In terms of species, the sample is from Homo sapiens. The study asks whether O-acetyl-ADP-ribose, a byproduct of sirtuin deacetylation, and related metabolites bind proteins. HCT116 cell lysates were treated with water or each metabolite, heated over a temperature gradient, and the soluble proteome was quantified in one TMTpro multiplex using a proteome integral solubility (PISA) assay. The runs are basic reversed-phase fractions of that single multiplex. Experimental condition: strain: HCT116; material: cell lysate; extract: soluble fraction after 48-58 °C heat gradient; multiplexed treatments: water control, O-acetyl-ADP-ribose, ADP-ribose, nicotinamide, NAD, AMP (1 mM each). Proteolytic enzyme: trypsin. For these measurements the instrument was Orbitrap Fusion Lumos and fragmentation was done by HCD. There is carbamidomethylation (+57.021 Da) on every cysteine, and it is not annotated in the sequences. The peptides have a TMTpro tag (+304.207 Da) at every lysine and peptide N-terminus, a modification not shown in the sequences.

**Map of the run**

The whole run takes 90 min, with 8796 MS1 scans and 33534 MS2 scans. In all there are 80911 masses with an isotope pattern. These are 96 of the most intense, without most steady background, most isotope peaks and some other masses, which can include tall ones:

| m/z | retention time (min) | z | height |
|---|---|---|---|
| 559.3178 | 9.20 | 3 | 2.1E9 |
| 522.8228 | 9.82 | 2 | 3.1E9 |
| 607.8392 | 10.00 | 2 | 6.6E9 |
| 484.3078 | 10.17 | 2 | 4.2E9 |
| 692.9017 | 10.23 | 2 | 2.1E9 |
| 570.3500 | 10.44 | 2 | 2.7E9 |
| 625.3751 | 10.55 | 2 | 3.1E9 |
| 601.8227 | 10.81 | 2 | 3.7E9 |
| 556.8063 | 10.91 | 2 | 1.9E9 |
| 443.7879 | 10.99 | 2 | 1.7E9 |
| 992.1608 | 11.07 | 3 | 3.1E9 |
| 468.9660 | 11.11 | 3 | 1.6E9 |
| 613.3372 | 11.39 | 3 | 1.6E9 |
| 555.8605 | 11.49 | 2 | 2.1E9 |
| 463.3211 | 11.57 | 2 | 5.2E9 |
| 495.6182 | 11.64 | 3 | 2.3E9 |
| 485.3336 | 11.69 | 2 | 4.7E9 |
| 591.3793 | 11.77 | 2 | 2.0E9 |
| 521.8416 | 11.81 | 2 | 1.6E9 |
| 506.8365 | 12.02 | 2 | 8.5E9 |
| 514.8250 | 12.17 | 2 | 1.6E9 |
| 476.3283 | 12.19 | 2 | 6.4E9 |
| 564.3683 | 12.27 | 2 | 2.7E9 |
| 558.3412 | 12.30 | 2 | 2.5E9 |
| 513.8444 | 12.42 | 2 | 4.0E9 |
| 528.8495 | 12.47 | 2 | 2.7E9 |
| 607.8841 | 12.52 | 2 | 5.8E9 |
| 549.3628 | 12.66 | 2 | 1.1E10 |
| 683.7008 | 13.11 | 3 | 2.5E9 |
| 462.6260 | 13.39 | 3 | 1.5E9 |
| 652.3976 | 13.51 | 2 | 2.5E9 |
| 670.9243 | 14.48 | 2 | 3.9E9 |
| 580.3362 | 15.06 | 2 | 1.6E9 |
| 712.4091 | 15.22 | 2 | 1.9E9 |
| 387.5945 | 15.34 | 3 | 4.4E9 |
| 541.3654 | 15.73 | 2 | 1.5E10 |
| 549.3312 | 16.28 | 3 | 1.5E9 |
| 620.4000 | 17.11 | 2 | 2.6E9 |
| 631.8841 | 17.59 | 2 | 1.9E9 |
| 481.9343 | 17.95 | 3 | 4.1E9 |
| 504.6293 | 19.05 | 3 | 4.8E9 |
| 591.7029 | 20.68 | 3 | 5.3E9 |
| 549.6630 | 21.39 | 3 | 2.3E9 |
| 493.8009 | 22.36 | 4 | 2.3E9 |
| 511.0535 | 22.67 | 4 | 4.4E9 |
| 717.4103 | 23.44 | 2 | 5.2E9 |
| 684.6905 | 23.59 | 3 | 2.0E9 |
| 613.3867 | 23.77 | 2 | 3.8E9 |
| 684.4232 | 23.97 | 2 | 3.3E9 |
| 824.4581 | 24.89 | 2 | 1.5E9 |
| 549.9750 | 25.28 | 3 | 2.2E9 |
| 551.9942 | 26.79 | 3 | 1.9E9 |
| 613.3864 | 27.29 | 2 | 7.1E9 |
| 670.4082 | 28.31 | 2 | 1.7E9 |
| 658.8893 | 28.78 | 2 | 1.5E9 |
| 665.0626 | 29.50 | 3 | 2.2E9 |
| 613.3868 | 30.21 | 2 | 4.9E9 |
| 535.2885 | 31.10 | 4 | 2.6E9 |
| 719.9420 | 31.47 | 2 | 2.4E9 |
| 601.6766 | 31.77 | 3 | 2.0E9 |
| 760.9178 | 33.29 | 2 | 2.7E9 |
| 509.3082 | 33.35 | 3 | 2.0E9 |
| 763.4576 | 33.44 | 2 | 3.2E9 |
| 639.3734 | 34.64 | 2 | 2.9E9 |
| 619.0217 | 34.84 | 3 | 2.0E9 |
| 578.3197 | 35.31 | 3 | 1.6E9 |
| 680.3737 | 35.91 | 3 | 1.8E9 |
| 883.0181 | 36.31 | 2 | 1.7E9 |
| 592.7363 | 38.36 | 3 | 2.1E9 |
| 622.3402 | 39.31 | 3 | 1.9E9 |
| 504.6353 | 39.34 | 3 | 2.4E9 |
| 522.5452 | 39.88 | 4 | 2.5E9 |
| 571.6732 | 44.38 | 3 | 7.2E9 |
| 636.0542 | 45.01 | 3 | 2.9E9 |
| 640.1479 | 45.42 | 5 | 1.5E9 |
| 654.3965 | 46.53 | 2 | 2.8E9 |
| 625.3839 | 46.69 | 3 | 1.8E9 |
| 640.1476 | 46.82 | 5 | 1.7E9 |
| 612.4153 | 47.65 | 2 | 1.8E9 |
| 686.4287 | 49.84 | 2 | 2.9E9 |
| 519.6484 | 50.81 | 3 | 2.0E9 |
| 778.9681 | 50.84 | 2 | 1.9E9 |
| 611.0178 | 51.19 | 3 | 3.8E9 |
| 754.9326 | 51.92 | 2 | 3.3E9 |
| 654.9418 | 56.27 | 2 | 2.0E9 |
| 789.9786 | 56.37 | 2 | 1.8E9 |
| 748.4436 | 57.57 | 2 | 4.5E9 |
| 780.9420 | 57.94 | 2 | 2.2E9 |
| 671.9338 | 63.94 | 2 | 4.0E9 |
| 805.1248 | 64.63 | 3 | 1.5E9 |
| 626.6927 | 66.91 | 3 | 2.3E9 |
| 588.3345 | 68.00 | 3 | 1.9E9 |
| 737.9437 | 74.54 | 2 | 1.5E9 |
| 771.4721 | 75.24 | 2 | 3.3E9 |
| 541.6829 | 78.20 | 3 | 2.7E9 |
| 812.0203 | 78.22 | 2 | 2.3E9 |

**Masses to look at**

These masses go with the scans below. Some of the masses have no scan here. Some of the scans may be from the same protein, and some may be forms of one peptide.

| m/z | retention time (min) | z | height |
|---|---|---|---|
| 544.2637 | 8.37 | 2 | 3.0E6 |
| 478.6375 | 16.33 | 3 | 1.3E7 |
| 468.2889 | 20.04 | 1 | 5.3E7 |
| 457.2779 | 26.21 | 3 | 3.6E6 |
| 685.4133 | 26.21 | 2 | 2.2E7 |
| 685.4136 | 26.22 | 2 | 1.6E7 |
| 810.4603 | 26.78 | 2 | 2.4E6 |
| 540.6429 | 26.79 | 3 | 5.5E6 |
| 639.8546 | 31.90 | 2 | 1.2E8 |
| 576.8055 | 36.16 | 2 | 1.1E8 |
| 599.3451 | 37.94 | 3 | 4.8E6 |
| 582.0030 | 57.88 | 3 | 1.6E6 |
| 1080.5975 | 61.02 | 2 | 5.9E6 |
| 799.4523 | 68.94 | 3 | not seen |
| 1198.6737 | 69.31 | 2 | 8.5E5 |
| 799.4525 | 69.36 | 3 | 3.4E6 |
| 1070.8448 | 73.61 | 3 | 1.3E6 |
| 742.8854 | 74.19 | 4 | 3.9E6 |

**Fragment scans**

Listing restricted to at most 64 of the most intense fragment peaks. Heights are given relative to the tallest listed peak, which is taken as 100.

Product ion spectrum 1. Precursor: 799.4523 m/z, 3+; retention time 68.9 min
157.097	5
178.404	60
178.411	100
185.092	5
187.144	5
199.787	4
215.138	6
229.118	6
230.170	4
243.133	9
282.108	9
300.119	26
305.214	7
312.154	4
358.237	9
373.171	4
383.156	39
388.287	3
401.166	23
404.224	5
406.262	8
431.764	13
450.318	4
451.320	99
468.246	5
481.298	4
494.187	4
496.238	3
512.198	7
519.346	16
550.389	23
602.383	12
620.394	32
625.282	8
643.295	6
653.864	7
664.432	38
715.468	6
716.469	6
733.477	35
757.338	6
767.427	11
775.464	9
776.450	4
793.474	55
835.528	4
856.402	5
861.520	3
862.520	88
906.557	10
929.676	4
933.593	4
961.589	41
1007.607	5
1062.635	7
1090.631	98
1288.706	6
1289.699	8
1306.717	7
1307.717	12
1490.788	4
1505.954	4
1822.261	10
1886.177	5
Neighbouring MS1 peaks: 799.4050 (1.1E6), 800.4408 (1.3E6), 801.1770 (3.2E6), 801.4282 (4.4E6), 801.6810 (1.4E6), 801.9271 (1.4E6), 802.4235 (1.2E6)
Rank 1: TITLEVEPSDTIENVK
Confidence: very high, 99%
Next best: none
Peak assignments:
* 451.320 = y1 +K
* 550.389 = y2 +V
* 664.432 = y3 +N
* 793.474 = y4 +E
* 906.557 = y5 +I
* 1007.607 = y6 +T
* 1306.717 = y9 +PSD
* 653.864 = y9^2
* 406.262 = b1 +T
* 519.346 = b2 +I
* 620.394 = b3 +T
* 733.477 = b4 +L
* 862.520 = b5 +E
* 961.589 = b6 +V
* 1090.631 = b7 +E
* 1490.788 = b11
* 775.464 = y4-18
* 776.450 = y4-17
* 1288.706 = y9-18
* 1289.699 = y9-17
* 602.383 = b3-18
* 715.468 = b4-18
* 933.593 = a6
* 1062.635 = a7
* 157.097 = internal-PS-28
* 185.092 = internal-PS
* 187.144 = internal-IT-28
* 215.138 = internal-IT
* 229.118 = internal-EV
* 243.133 = internal-LE
* 282.108 = internal-PSD-18
* 300.119 = internal-PSD
* 401.166 = internal-PSDT
* 643.295 = internal-PSDTIE
* 305.214 = tag ion

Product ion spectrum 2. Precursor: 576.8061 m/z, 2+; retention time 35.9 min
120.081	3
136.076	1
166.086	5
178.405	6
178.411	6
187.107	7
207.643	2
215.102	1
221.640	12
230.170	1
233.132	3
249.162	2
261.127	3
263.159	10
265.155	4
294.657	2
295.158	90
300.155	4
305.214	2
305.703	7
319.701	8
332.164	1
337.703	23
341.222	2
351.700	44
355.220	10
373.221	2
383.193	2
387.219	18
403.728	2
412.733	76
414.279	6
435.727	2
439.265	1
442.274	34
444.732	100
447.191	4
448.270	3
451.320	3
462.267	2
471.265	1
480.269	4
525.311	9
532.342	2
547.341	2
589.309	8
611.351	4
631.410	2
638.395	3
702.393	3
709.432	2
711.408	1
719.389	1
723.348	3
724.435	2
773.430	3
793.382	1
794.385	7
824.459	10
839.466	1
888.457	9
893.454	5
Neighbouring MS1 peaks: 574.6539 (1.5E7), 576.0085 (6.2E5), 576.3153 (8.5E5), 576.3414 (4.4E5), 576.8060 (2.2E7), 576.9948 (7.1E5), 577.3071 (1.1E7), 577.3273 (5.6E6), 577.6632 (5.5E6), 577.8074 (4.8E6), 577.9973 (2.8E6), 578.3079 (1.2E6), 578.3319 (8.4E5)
Rank 1: HM(ox)LADVF
Confidence: very high, 99%
Next best: none
Peak assignments:
* 166.086 = y1 +F
* 265.155 = y2 +V
* 442.274 = b1 +H
* 589.309 = b2 +M(ox)
* 702.393 = b3 +L
* 773.430 = b4 +A
* 387.219 = b4^2
* 888.457 = b5 +D
* 444.732 = b5^2
* 525.311 = b2-64
* 638.395 = b3-64
* 709.432 = b4-64
* 824.459 = b5-64
* 435.727 = b5-18^2
* 414.279 = a1
* 300.155 = internal-LAD
* 332.164 = internal-M(ox)LA
* 447.191 = internal-M(ox)LAD
* 120.081 = F immonium
* 305.214 = tag ion

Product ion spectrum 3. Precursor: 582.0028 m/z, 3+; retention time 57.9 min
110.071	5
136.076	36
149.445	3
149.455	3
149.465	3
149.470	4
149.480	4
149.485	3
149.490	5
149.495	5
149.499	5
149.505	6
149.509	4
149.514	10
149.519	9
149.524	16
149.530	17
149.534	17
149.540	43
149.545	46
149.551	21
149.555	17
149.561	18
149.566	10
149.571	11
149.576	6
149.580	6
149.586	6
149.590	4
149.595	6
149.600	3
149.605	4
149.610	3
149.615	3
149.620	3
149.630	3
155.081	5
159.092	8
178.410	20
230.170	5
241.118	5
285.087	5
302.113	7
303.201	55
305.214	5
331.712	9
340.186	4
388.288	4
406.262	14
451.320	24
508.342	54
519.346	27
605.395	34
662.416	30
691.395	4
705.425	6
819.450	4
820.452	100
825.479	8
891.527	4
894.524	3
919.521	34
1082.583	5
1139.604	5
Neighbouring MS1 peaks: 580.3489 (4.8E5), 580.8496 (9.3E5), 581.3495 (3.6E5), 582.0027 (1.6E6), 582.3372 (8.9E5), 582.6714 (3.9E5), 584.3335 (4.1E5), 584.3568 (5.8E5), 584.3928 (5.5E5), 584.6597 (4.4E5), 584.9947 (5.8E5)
Rank 1: TIWDVYGPGK
Confidence: very high, 99%
Next best: none
Peak assignments:
* 451.320 = y1 +K
* 508.342 = y2 +G
* 605.395 = y3 +P
* 303.201 = y3^2
* 662.416 = y4 +G
* 331.712 = y4^2
* 825.479 = y5 +Y
* 406.262 = b1 +T
* 519.346 = b2 +I
* 705.425 = b3 +W
* 820.452 = b4 +D
* 919.521 = b5 +V
* 1082.583 = b6 +Y
* 1139.604 = b7 +G
* 891.527 = a5
* 155.081 = internal-GP
* 302.113 = internal-WD
* 136.076 = Y immonium
* 159.092 = W immonium
* 305.214 = tag ion

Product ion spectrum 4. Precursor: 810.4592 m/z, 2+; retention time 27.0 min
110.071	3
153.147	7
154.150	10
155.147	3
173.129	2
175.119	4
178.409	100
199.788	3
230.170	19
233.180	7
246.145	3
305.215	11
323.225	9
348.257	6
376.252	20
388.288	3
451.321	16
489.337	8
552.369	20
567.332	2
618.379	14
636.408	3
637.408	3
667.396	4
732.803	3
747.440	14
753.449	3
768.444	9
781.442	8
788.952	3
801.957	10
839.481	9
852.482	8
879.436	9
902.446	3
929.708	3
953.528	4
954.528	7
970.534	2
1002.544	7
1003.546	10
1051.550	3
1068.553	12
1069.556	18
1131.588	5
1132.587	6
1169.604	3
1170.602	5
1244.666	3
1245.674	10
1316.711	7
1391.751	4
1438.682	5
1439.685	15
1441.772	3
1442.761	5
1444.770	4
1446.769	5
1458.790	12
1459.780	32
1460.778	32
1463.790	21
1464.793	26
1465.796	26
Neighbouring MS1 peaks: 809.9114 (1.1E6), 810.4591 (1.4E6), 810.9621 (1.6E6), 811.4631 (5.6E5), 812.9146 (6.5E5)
Rank 1: ALEYATDTK
Confidence: very high, 99%
Next best: none
Peak assignments:
* 451.321 = y1 +K
* 552.369 = y2 +T
* 667.396 = y3 +D
* 768.444 = y4 +T
* 839.481 = y5 +A
* 1002.544 = y6 +Y
* 1131.588 = y7 +E
* 1244.666 = y8 +L
* 376.252 = b1 +A
* 489.337 = b2 +L
* 618.379 = b3 +E
* 781.442 = b4 +Y
* 852.482 = b5 +A
* 953.528 = b6 +T
* 1068.553 = b7 +D
* 1169.604 = b8 +T
* 348.257 = a1
* 753.449 = a4
* 305.215 = tag ion
* 1132.587 = y7 iso1

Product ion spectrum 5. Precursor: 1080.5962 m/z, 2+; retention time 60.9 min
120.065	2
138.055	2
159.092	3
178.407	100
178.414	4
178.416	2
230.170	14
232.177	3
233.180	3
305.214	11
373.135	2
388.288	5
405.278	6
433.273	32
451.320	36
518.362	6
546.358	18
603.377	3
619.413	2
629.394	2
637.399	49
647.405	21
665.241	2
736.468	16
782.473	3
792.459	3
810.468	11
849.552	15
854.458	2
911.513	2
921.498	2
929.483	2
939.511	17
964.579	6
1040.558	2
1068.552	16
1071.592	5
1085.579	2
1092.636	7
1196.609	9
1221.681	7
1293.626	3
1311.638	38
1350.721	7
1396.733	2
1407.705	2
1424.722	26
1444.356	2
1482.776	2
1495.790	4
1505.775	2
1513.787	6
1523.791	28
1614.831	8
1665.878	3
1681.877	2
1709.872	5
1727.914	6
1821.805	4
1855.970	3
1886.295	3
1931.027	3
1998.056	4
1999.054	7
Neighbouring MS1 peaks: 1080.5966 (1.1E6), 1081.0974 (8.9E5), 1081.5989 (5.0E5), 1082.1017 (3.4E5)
Rank 1: QLTYEEQDLVWK
Confidence: very high, 99%
Next best: none
Peak assignments:
* 451.320 = y1 +K
* 637.399 = y2 +W
* 736.468 = y3 +V
* 849.552 = y4 +L
* 964.579 = y5 +D
* 1092.636 = y6 +Q
* 1221.681 = y7 +E
* 1350.721 = y8 +E
* 1513.787 = y9 +Y
* 1614.831 = y10 +T
* 1727.914 = y11 +L
* 433.273 = b1 +Q
* 546.358 = b2 +L
* 647.405 = b3 +T
* 810.468 = b4 +Y
* 939.511 = b5 +E
* 1068.552 = b6 +E
* 1196.609 = b7 +Q
* 1311.638 = b8 +D
* 1424.722 = b9 +L
* 1523.791 = b10 +V
* 1709.872 = b11 +W
* 629.394 = b3-18
* 792.459 = b4-18
* 921.498 = b5-18
* 1293.626 = b8-18
* 1407.705 = b9-17
* 1505.775 = b10-18
* 405.278 = a1
* 518.362 = a2
* 619.413 = a3
* 782.473 = a4
* 911.513 = a5
* 1040.558 = a6
* 1396.733 = a9
* 1495.790 = a10
* 1681.877 = a11
* 1071.592 = precursor-18^2
* 373.135 = internal-EQD
* 159.092 = W immonium
* 305.214 = tag ion

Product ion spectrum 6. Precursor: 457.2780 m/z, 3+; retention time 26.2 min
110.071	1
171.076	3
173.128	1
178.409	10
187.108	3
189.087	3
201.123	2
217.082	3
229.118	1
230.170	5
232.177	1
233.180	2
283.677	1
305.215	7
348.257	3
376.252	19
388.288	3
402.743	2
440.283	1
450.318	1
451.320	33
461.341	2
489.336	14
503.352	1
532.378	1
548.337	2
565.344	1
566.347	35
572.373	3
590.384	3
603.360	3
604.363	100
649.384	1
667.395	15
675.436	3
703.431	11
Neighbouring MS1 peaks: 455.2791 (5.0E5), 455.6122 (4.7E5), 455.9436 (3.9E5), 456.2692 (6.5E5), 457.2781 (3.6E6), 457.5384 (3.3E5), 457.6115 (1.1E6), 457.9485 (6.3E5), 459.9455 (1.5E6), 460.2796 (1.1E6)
Rank 1: ALDVTDK
Confidence: very high, 99%
Next best: none
Peak assignments:
* 451.320 = y1 +K
* 566.347 = y2 +D
* 283.677 = y2^2
* 667.395 = y3 +T
* 376.252 = b1 +A
* 489.336 = b2 +L
* 604.363 = b3 +D
* 703.431 = b4 +V
* 548.337 = y2-18
* 649.384 = y3-18
* 348.257 = a1
* 461.341 = a2
* 675.436 = a4
* 173.128 = internal-VT-28
* 189.087 = internal-TD-28
* 201.123 = internal-VT
* 217.082 = internal-TD
* 229.118 = internal-LD
* 305.215 = tag ion

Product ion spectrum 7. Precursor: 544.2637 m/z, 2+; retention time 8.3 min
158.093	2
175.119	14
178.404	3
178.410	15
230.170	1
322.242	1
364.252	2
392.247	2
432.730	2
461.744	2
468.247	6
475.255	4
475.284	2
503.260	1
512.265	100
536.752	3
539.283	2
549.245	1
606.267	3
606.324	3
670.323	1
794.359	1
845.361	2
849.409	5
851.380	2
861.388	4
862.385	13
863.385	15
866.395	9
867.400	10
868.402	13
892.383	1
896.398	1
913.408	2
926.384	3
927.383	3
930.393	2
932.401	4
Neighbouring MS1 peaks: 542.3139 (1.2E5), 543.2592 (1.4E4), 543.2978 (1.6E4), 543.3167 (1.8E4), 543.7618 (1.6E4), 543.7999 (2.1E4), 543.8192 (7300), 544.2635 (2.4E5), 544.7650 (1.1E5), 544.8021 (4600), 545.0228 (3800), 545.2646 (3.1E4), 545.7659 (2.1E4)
Rank 1: no peptide assigned

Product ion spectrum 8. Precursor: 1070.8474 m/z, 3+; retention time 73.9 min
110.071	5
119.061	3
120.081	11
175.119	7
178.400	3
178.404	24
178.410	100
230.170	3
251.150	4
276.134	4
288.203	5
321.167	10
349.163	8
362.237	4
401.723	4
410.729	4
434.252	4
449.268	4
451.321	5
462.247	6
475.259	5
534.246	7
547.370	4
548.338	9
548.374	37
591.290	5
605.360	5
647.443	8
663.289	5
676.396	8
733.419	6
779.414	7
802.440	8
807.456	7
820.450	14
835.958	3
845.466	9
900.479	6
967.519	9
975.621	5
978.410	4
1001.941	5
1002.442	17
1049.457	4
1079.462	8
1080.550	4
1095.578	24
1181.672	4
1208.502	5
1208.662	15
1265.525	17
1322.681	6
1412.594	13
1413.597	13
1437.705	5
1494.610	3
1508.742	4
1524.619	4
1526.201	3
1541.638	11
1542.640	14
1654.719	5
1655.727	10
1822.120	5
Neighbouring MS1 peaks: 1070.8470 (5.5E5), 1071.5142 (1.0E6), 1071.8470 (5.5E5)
Rank 1: GSVGAGSFQLPGGHLEFGETWEECAQR
Confidence: very high, 99%
Next best: none
Peak assignments:
* 175.119 = y1 +R
* 534.246 = y4 +CAQ
* 663.289 = y5 +E
* 978.410 = y7 +WE
* 1079.462 = y8 +T
* 1208.502 = y9 +E
* 1265.525 = y10 +G
* 1412.594 = y11 +F
* 1541.638 = y12 +E
* 1654.719 = y13 +L
* 1001.941 = y17^2
* 362.237 = b1 +G
* 449.268 = b2 +S
* 548.338 = b3 +V
* 605.360 = b4 +G
* 676.396 = b5 +A
* 733.419 = b6 +G
* 820.450 = b7 +S
* 967.519 = b8 +F
* 1095.578 = b9 +Q
* 1208.662 = b10 +L
* 1524.619 = y12-17
* 802.440 = b7-18
* 349.163 = internal-PGGH
* 462.247 = internal-PGGHL
* 591.290 = internal-PGGHLE
* 110.071 = H immonium
* 120.081 = F immonium
* 1413.597 = y11 iso1
* 1542.640 = y12 iso1
* 1655.727 = y13 iso1

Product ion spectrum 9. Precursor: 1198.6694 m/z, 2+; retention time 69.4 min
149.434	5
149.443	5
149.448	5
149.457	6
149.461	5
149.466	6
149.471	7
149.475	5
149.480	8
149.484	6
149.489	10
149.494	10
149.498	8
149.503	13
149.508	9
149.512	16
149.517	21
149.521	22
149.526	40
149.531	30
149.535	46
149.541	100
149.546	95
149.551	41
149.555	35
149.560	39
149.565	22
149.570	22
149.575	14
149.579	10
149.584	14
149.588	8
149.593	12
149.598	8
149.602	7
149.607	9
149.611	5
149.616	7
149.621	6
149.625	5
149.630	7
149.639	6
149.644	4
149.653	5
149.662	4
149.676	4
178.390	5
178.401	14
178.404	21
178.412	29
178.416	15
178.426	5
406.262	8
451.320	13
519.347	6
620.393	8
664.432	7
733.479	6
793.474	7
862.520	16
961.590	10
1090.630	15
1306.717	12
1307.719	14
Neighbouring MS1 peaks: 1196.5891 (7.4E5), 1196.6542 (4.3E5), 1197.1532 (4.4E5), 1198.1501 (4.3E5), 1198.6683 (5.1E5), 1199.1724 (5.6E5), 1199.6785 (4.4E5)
The same neutral mass as scan 1, in a different charge state and at about the same time. The peaks in common include scan 1's b4, b5, b6, b7, y1, y3, y4 and y9.
Rank 1: TITLEVEPSDTIENVK
Confidence: high, 90%
Next best: none
Peak assignments:
* 451.320 = y1 +K
* 664.432 = y3 +NV
* 793.474 = y4 +E
* 1306.717 = y9
* 406.262 = b1 +T
* 519.347 = b2 +I
* 620.393 = b3 +T
* 733.479 = b4 +L
* 862.520 = b5 +E
* 961.590 = b6 +V
* 1090.630 = b7 +E
* 1307.719 = y9 iso1

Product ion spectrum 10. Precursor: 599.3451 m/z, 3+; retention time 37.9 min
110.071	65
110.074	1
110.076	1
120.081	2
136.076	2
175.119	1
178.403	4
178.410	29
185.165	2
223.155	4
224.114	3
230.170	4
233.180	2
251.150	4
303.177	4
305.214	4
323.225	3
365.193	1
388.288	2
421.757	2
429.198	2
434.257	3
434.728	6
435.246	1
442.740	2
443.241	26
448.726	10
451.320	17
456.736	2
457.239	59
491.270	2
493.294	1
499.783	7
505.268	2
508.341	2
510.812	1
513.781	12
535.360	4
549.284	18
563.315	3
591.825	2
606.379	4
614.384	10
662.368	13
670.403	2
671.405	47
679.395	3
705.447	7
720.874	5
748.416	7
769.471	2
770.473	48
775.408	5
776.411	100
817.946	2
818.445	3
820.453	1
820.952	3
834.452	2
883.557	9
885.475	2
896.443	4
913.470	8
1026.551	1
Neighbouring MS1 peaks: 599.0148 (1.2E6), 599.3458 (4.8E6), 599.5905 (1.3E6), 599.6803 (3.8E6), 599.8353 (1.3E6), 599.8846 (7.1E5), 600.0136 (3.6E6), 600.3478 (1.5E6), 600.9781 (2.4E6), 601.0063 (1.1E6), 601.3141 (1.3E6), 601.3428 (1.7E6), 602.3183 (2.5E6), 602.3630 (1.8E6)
Rank 1: EDLNHLVGYK
Confidence: very high, 99%
Next best: none
Peak assignments:
* 451.320 = y1 +K
* 614.384 = y2 +Y
* 671.405 = y3 +G
* 770.473 = y4 +V
* 883.557 = y5 +L
* 510.812 = y6^2 +H
* 434.257 = b1 +E
* 549.284 = b2 +D
* 662.368 = b3 +L
* 776.411 = b4 +N
* 913.470 = b5 +H
* 457.239 = b5^2
* 1026.551 = b6 +L
* 513.781 = b6^2
* 563.315 = b7^2 +V
* 591.825 = b8^2 +G
* 896.443 = b5-17
* 448.726 = b5-17^2
* 505.268 = b6-17^2
* 748.416 = a4
* 885.475 = a5
* 223.155 = internal-HL-28
* 251.150 = internal-HL
* 365.193 = internal-LNH
* 110.071 = H immonium
* 136.076 = Y immonium
* 305.214 = tag ion

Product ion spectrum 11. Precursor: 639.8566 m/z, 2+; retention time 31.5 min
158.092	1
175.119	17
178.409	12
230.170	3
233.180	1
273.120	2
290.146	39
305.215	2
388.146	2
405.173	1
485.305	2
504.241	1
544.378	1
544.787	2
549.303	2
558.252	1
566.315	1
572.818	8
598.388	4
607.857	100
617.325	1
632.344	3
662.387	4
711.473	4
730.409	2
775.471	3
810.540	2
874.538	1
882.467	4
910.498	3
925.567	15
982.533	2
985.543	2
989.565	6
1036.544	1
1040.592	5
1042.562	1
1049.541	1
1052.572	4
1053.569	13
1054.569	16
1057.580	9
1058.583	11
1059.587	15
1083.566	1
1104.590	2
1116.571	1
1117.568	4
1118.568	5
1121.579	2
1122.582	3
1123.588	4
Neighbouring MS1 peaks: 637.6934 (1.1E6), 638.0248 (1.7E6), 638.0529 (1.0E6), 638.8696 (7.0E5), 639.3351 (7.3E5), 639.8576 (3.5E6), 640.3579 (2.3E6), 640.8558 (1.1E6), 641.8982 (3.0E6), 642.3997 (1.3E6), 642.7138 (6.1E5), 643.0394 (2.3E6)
Rank 1: PM(ox)LLVDDR
Confidence: very high, 98%
Next best: none
Peak assignments:
* 175.119 = y1 +R
* 290.146 = y2 +D
* 405.173 = y3 +D
* 504.241 = y4 +V
* 617.325 = y5 +L
* 730.409 = y6 +L
* 549.303 = b2 +PM(ox)
* 662.387 = b3 +L
* 775.471 = b4 +L
* 874.538 = b5 +V
* 989.565 = b6 +D
* 1104.590 = b7 +D
* 158.092 = y1-17
* 273.120 = y2-17
* 388.146 = y3-17
* 485.305 = b2-64
* 598.388 = b3-64
* 711.473 = b4-64
* 810.540 = b5-64
* 925.567 = b6-64
* 1040.592 = b7-64
* 607.857 = precursor-64^2
* 305.215 = tag ion

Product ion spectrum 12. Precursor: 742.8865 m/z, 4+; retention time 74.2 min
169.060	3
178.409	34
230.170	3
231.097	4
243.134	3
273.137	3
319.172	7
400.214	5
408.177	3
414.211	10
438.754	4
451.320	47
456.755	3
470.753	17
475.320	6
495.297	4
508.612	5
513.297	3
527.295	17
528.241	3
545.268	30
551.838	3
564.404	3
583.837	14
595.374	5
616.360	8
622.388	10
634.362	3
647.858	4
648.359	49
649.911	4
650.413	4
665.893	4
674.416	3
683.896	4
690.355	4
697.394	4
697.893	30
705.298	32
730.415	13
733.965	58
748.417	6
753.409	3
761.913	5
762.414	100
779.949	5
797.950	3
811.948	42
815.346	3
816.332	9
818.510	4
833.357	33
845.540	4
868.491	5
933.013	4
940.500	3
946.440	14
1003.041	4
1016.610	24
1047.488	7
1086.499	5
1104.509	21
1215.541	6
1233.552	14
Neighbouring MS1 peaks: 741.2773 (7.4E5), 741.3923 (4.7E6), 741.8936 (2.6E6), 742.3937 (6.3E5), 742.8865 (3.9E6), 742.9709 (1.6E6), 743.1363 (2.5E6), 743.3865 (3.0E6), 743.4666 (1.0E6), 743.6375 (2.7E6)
Rank 1: TM(ox)HHLLLEVEVIEGTLQCPESGR
Confidence: very high, 99%
Next best: none
Peak assignments:
* 319.172 = y3 +SGR
* 545.268 = y5 +PE
* 273.137 = y5^2
* 705.298 = y6 +C
* 833.357 = y7 +Q
* 946.440 = y8 +L
* 1047.488 = y9 +T
* 1104.509 = y10 +G
* 1233.552 = y11 +E
* 690.355 = b3 +TM(ox)H
* 414.211 = b4^2 +H
* 940.500 = b5 +L
* 470.753 = b5^2
* 527.295 = b6^2 +L
* 583.837 = b7^2 +L
* 648.359 = b8^2 +E
* 697.893 = b9^2 +V
* 762.414 = b10^2 +E
* 508.612 = b10^3
* 811.948 = b11^2 +V
* 868.491 = b12^2 +I
* 933.013 = b13^2 +E
* 528.241 = y5-17
* 815.346 = y7-18
* 816.332 = y7-17
* 408.177 = y7-18^2
* 1086.499 = y10-18
* 1215.541 = y11-18
* 753.409 = b10-18^2
* 1003.041 = b15-18^2
* 243.134 = internal-LE

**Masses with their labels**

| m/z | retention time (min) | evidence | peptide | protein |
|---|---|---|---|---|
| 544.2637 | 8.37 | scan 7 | unassigned | - |
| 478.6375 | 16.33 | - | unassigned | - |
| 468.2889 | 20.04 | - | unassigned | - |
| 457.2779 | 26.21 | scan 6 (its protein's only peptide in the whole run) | ALDVTDK | FANCI (rests on one peptide) |
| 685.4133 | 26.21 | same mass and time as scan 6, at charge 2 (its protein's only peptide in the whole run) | ALDVTDK | FANCI (rests on one peptide) |
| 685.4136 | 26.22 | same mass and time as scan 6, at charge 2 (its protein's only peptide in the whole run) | ALDVTDK | FANCI (rests on one peptide) |
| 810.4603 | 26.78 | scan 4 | ALEYATDTK | HDHD2 |
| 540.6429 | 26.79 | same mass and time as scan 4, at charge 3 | ALEYATDTK | HDHD2 |
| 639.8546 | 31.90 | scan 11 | PM(ox)LLVDDR | HDHD2 |
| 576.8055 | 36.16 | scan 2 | HM(ox)LADVF | TSNAX |
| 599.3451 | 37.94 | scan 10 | EDLNHLVGYK | NUDT15 |
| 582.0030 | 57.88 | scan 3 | TIWDVYGPGK | PIK3C3 |
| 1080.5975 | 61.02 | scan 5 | QLTYEEQDLVWK | PIK3C3 |
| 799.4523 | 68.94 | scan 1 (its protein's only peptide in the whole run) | TITLEVEPSDTIENVK | UBA52 (or a close relative) (rests on one peptide) |
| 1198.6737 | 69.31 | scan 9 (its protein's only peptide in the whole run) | TITLEVEPSDTIENVK | UBA52 (or a close relative) (rests on one peptide) |
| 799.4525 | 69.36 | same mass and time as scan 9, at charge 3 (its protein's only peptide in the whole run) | TITLEVEPSDTIENVK | UBA52 (or a close relative) (rests on one peptide) |
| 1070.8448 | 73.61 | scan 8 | GSVGAGSFQLPGGHLEFGETWEECAQR | NUDT15 |
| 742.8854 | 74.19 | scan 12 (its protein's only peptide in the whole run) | TM(ox)HHLLLEVEVIEGTLQCPESGR | TRMT112 (rests on one peptide) |

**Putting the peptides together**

- Scans 3 and 5: 2 peptides of Phosphatidylinositol 3-kinase catalytic subunit type 3 (PIK3C3, Q8NEB9). These scans cover residues 109-118 and 307-318 of its 887 residues.
- Scans 4 and 11: 2 peptides of Haloacid dehalogenase-like hydrolase domain-containing protein 2 (HDHD2, Q9H0R4). These scans cover residues 90-97 and 165-173 of its 259 residues.
- Scans 8 and 10: 2 peptides of Nucleotide triphosphate diphosphatase NUDT15 (NUDT15, Q9NV35). These scans cover residues 36-62 and 151-160 of its 164 residues.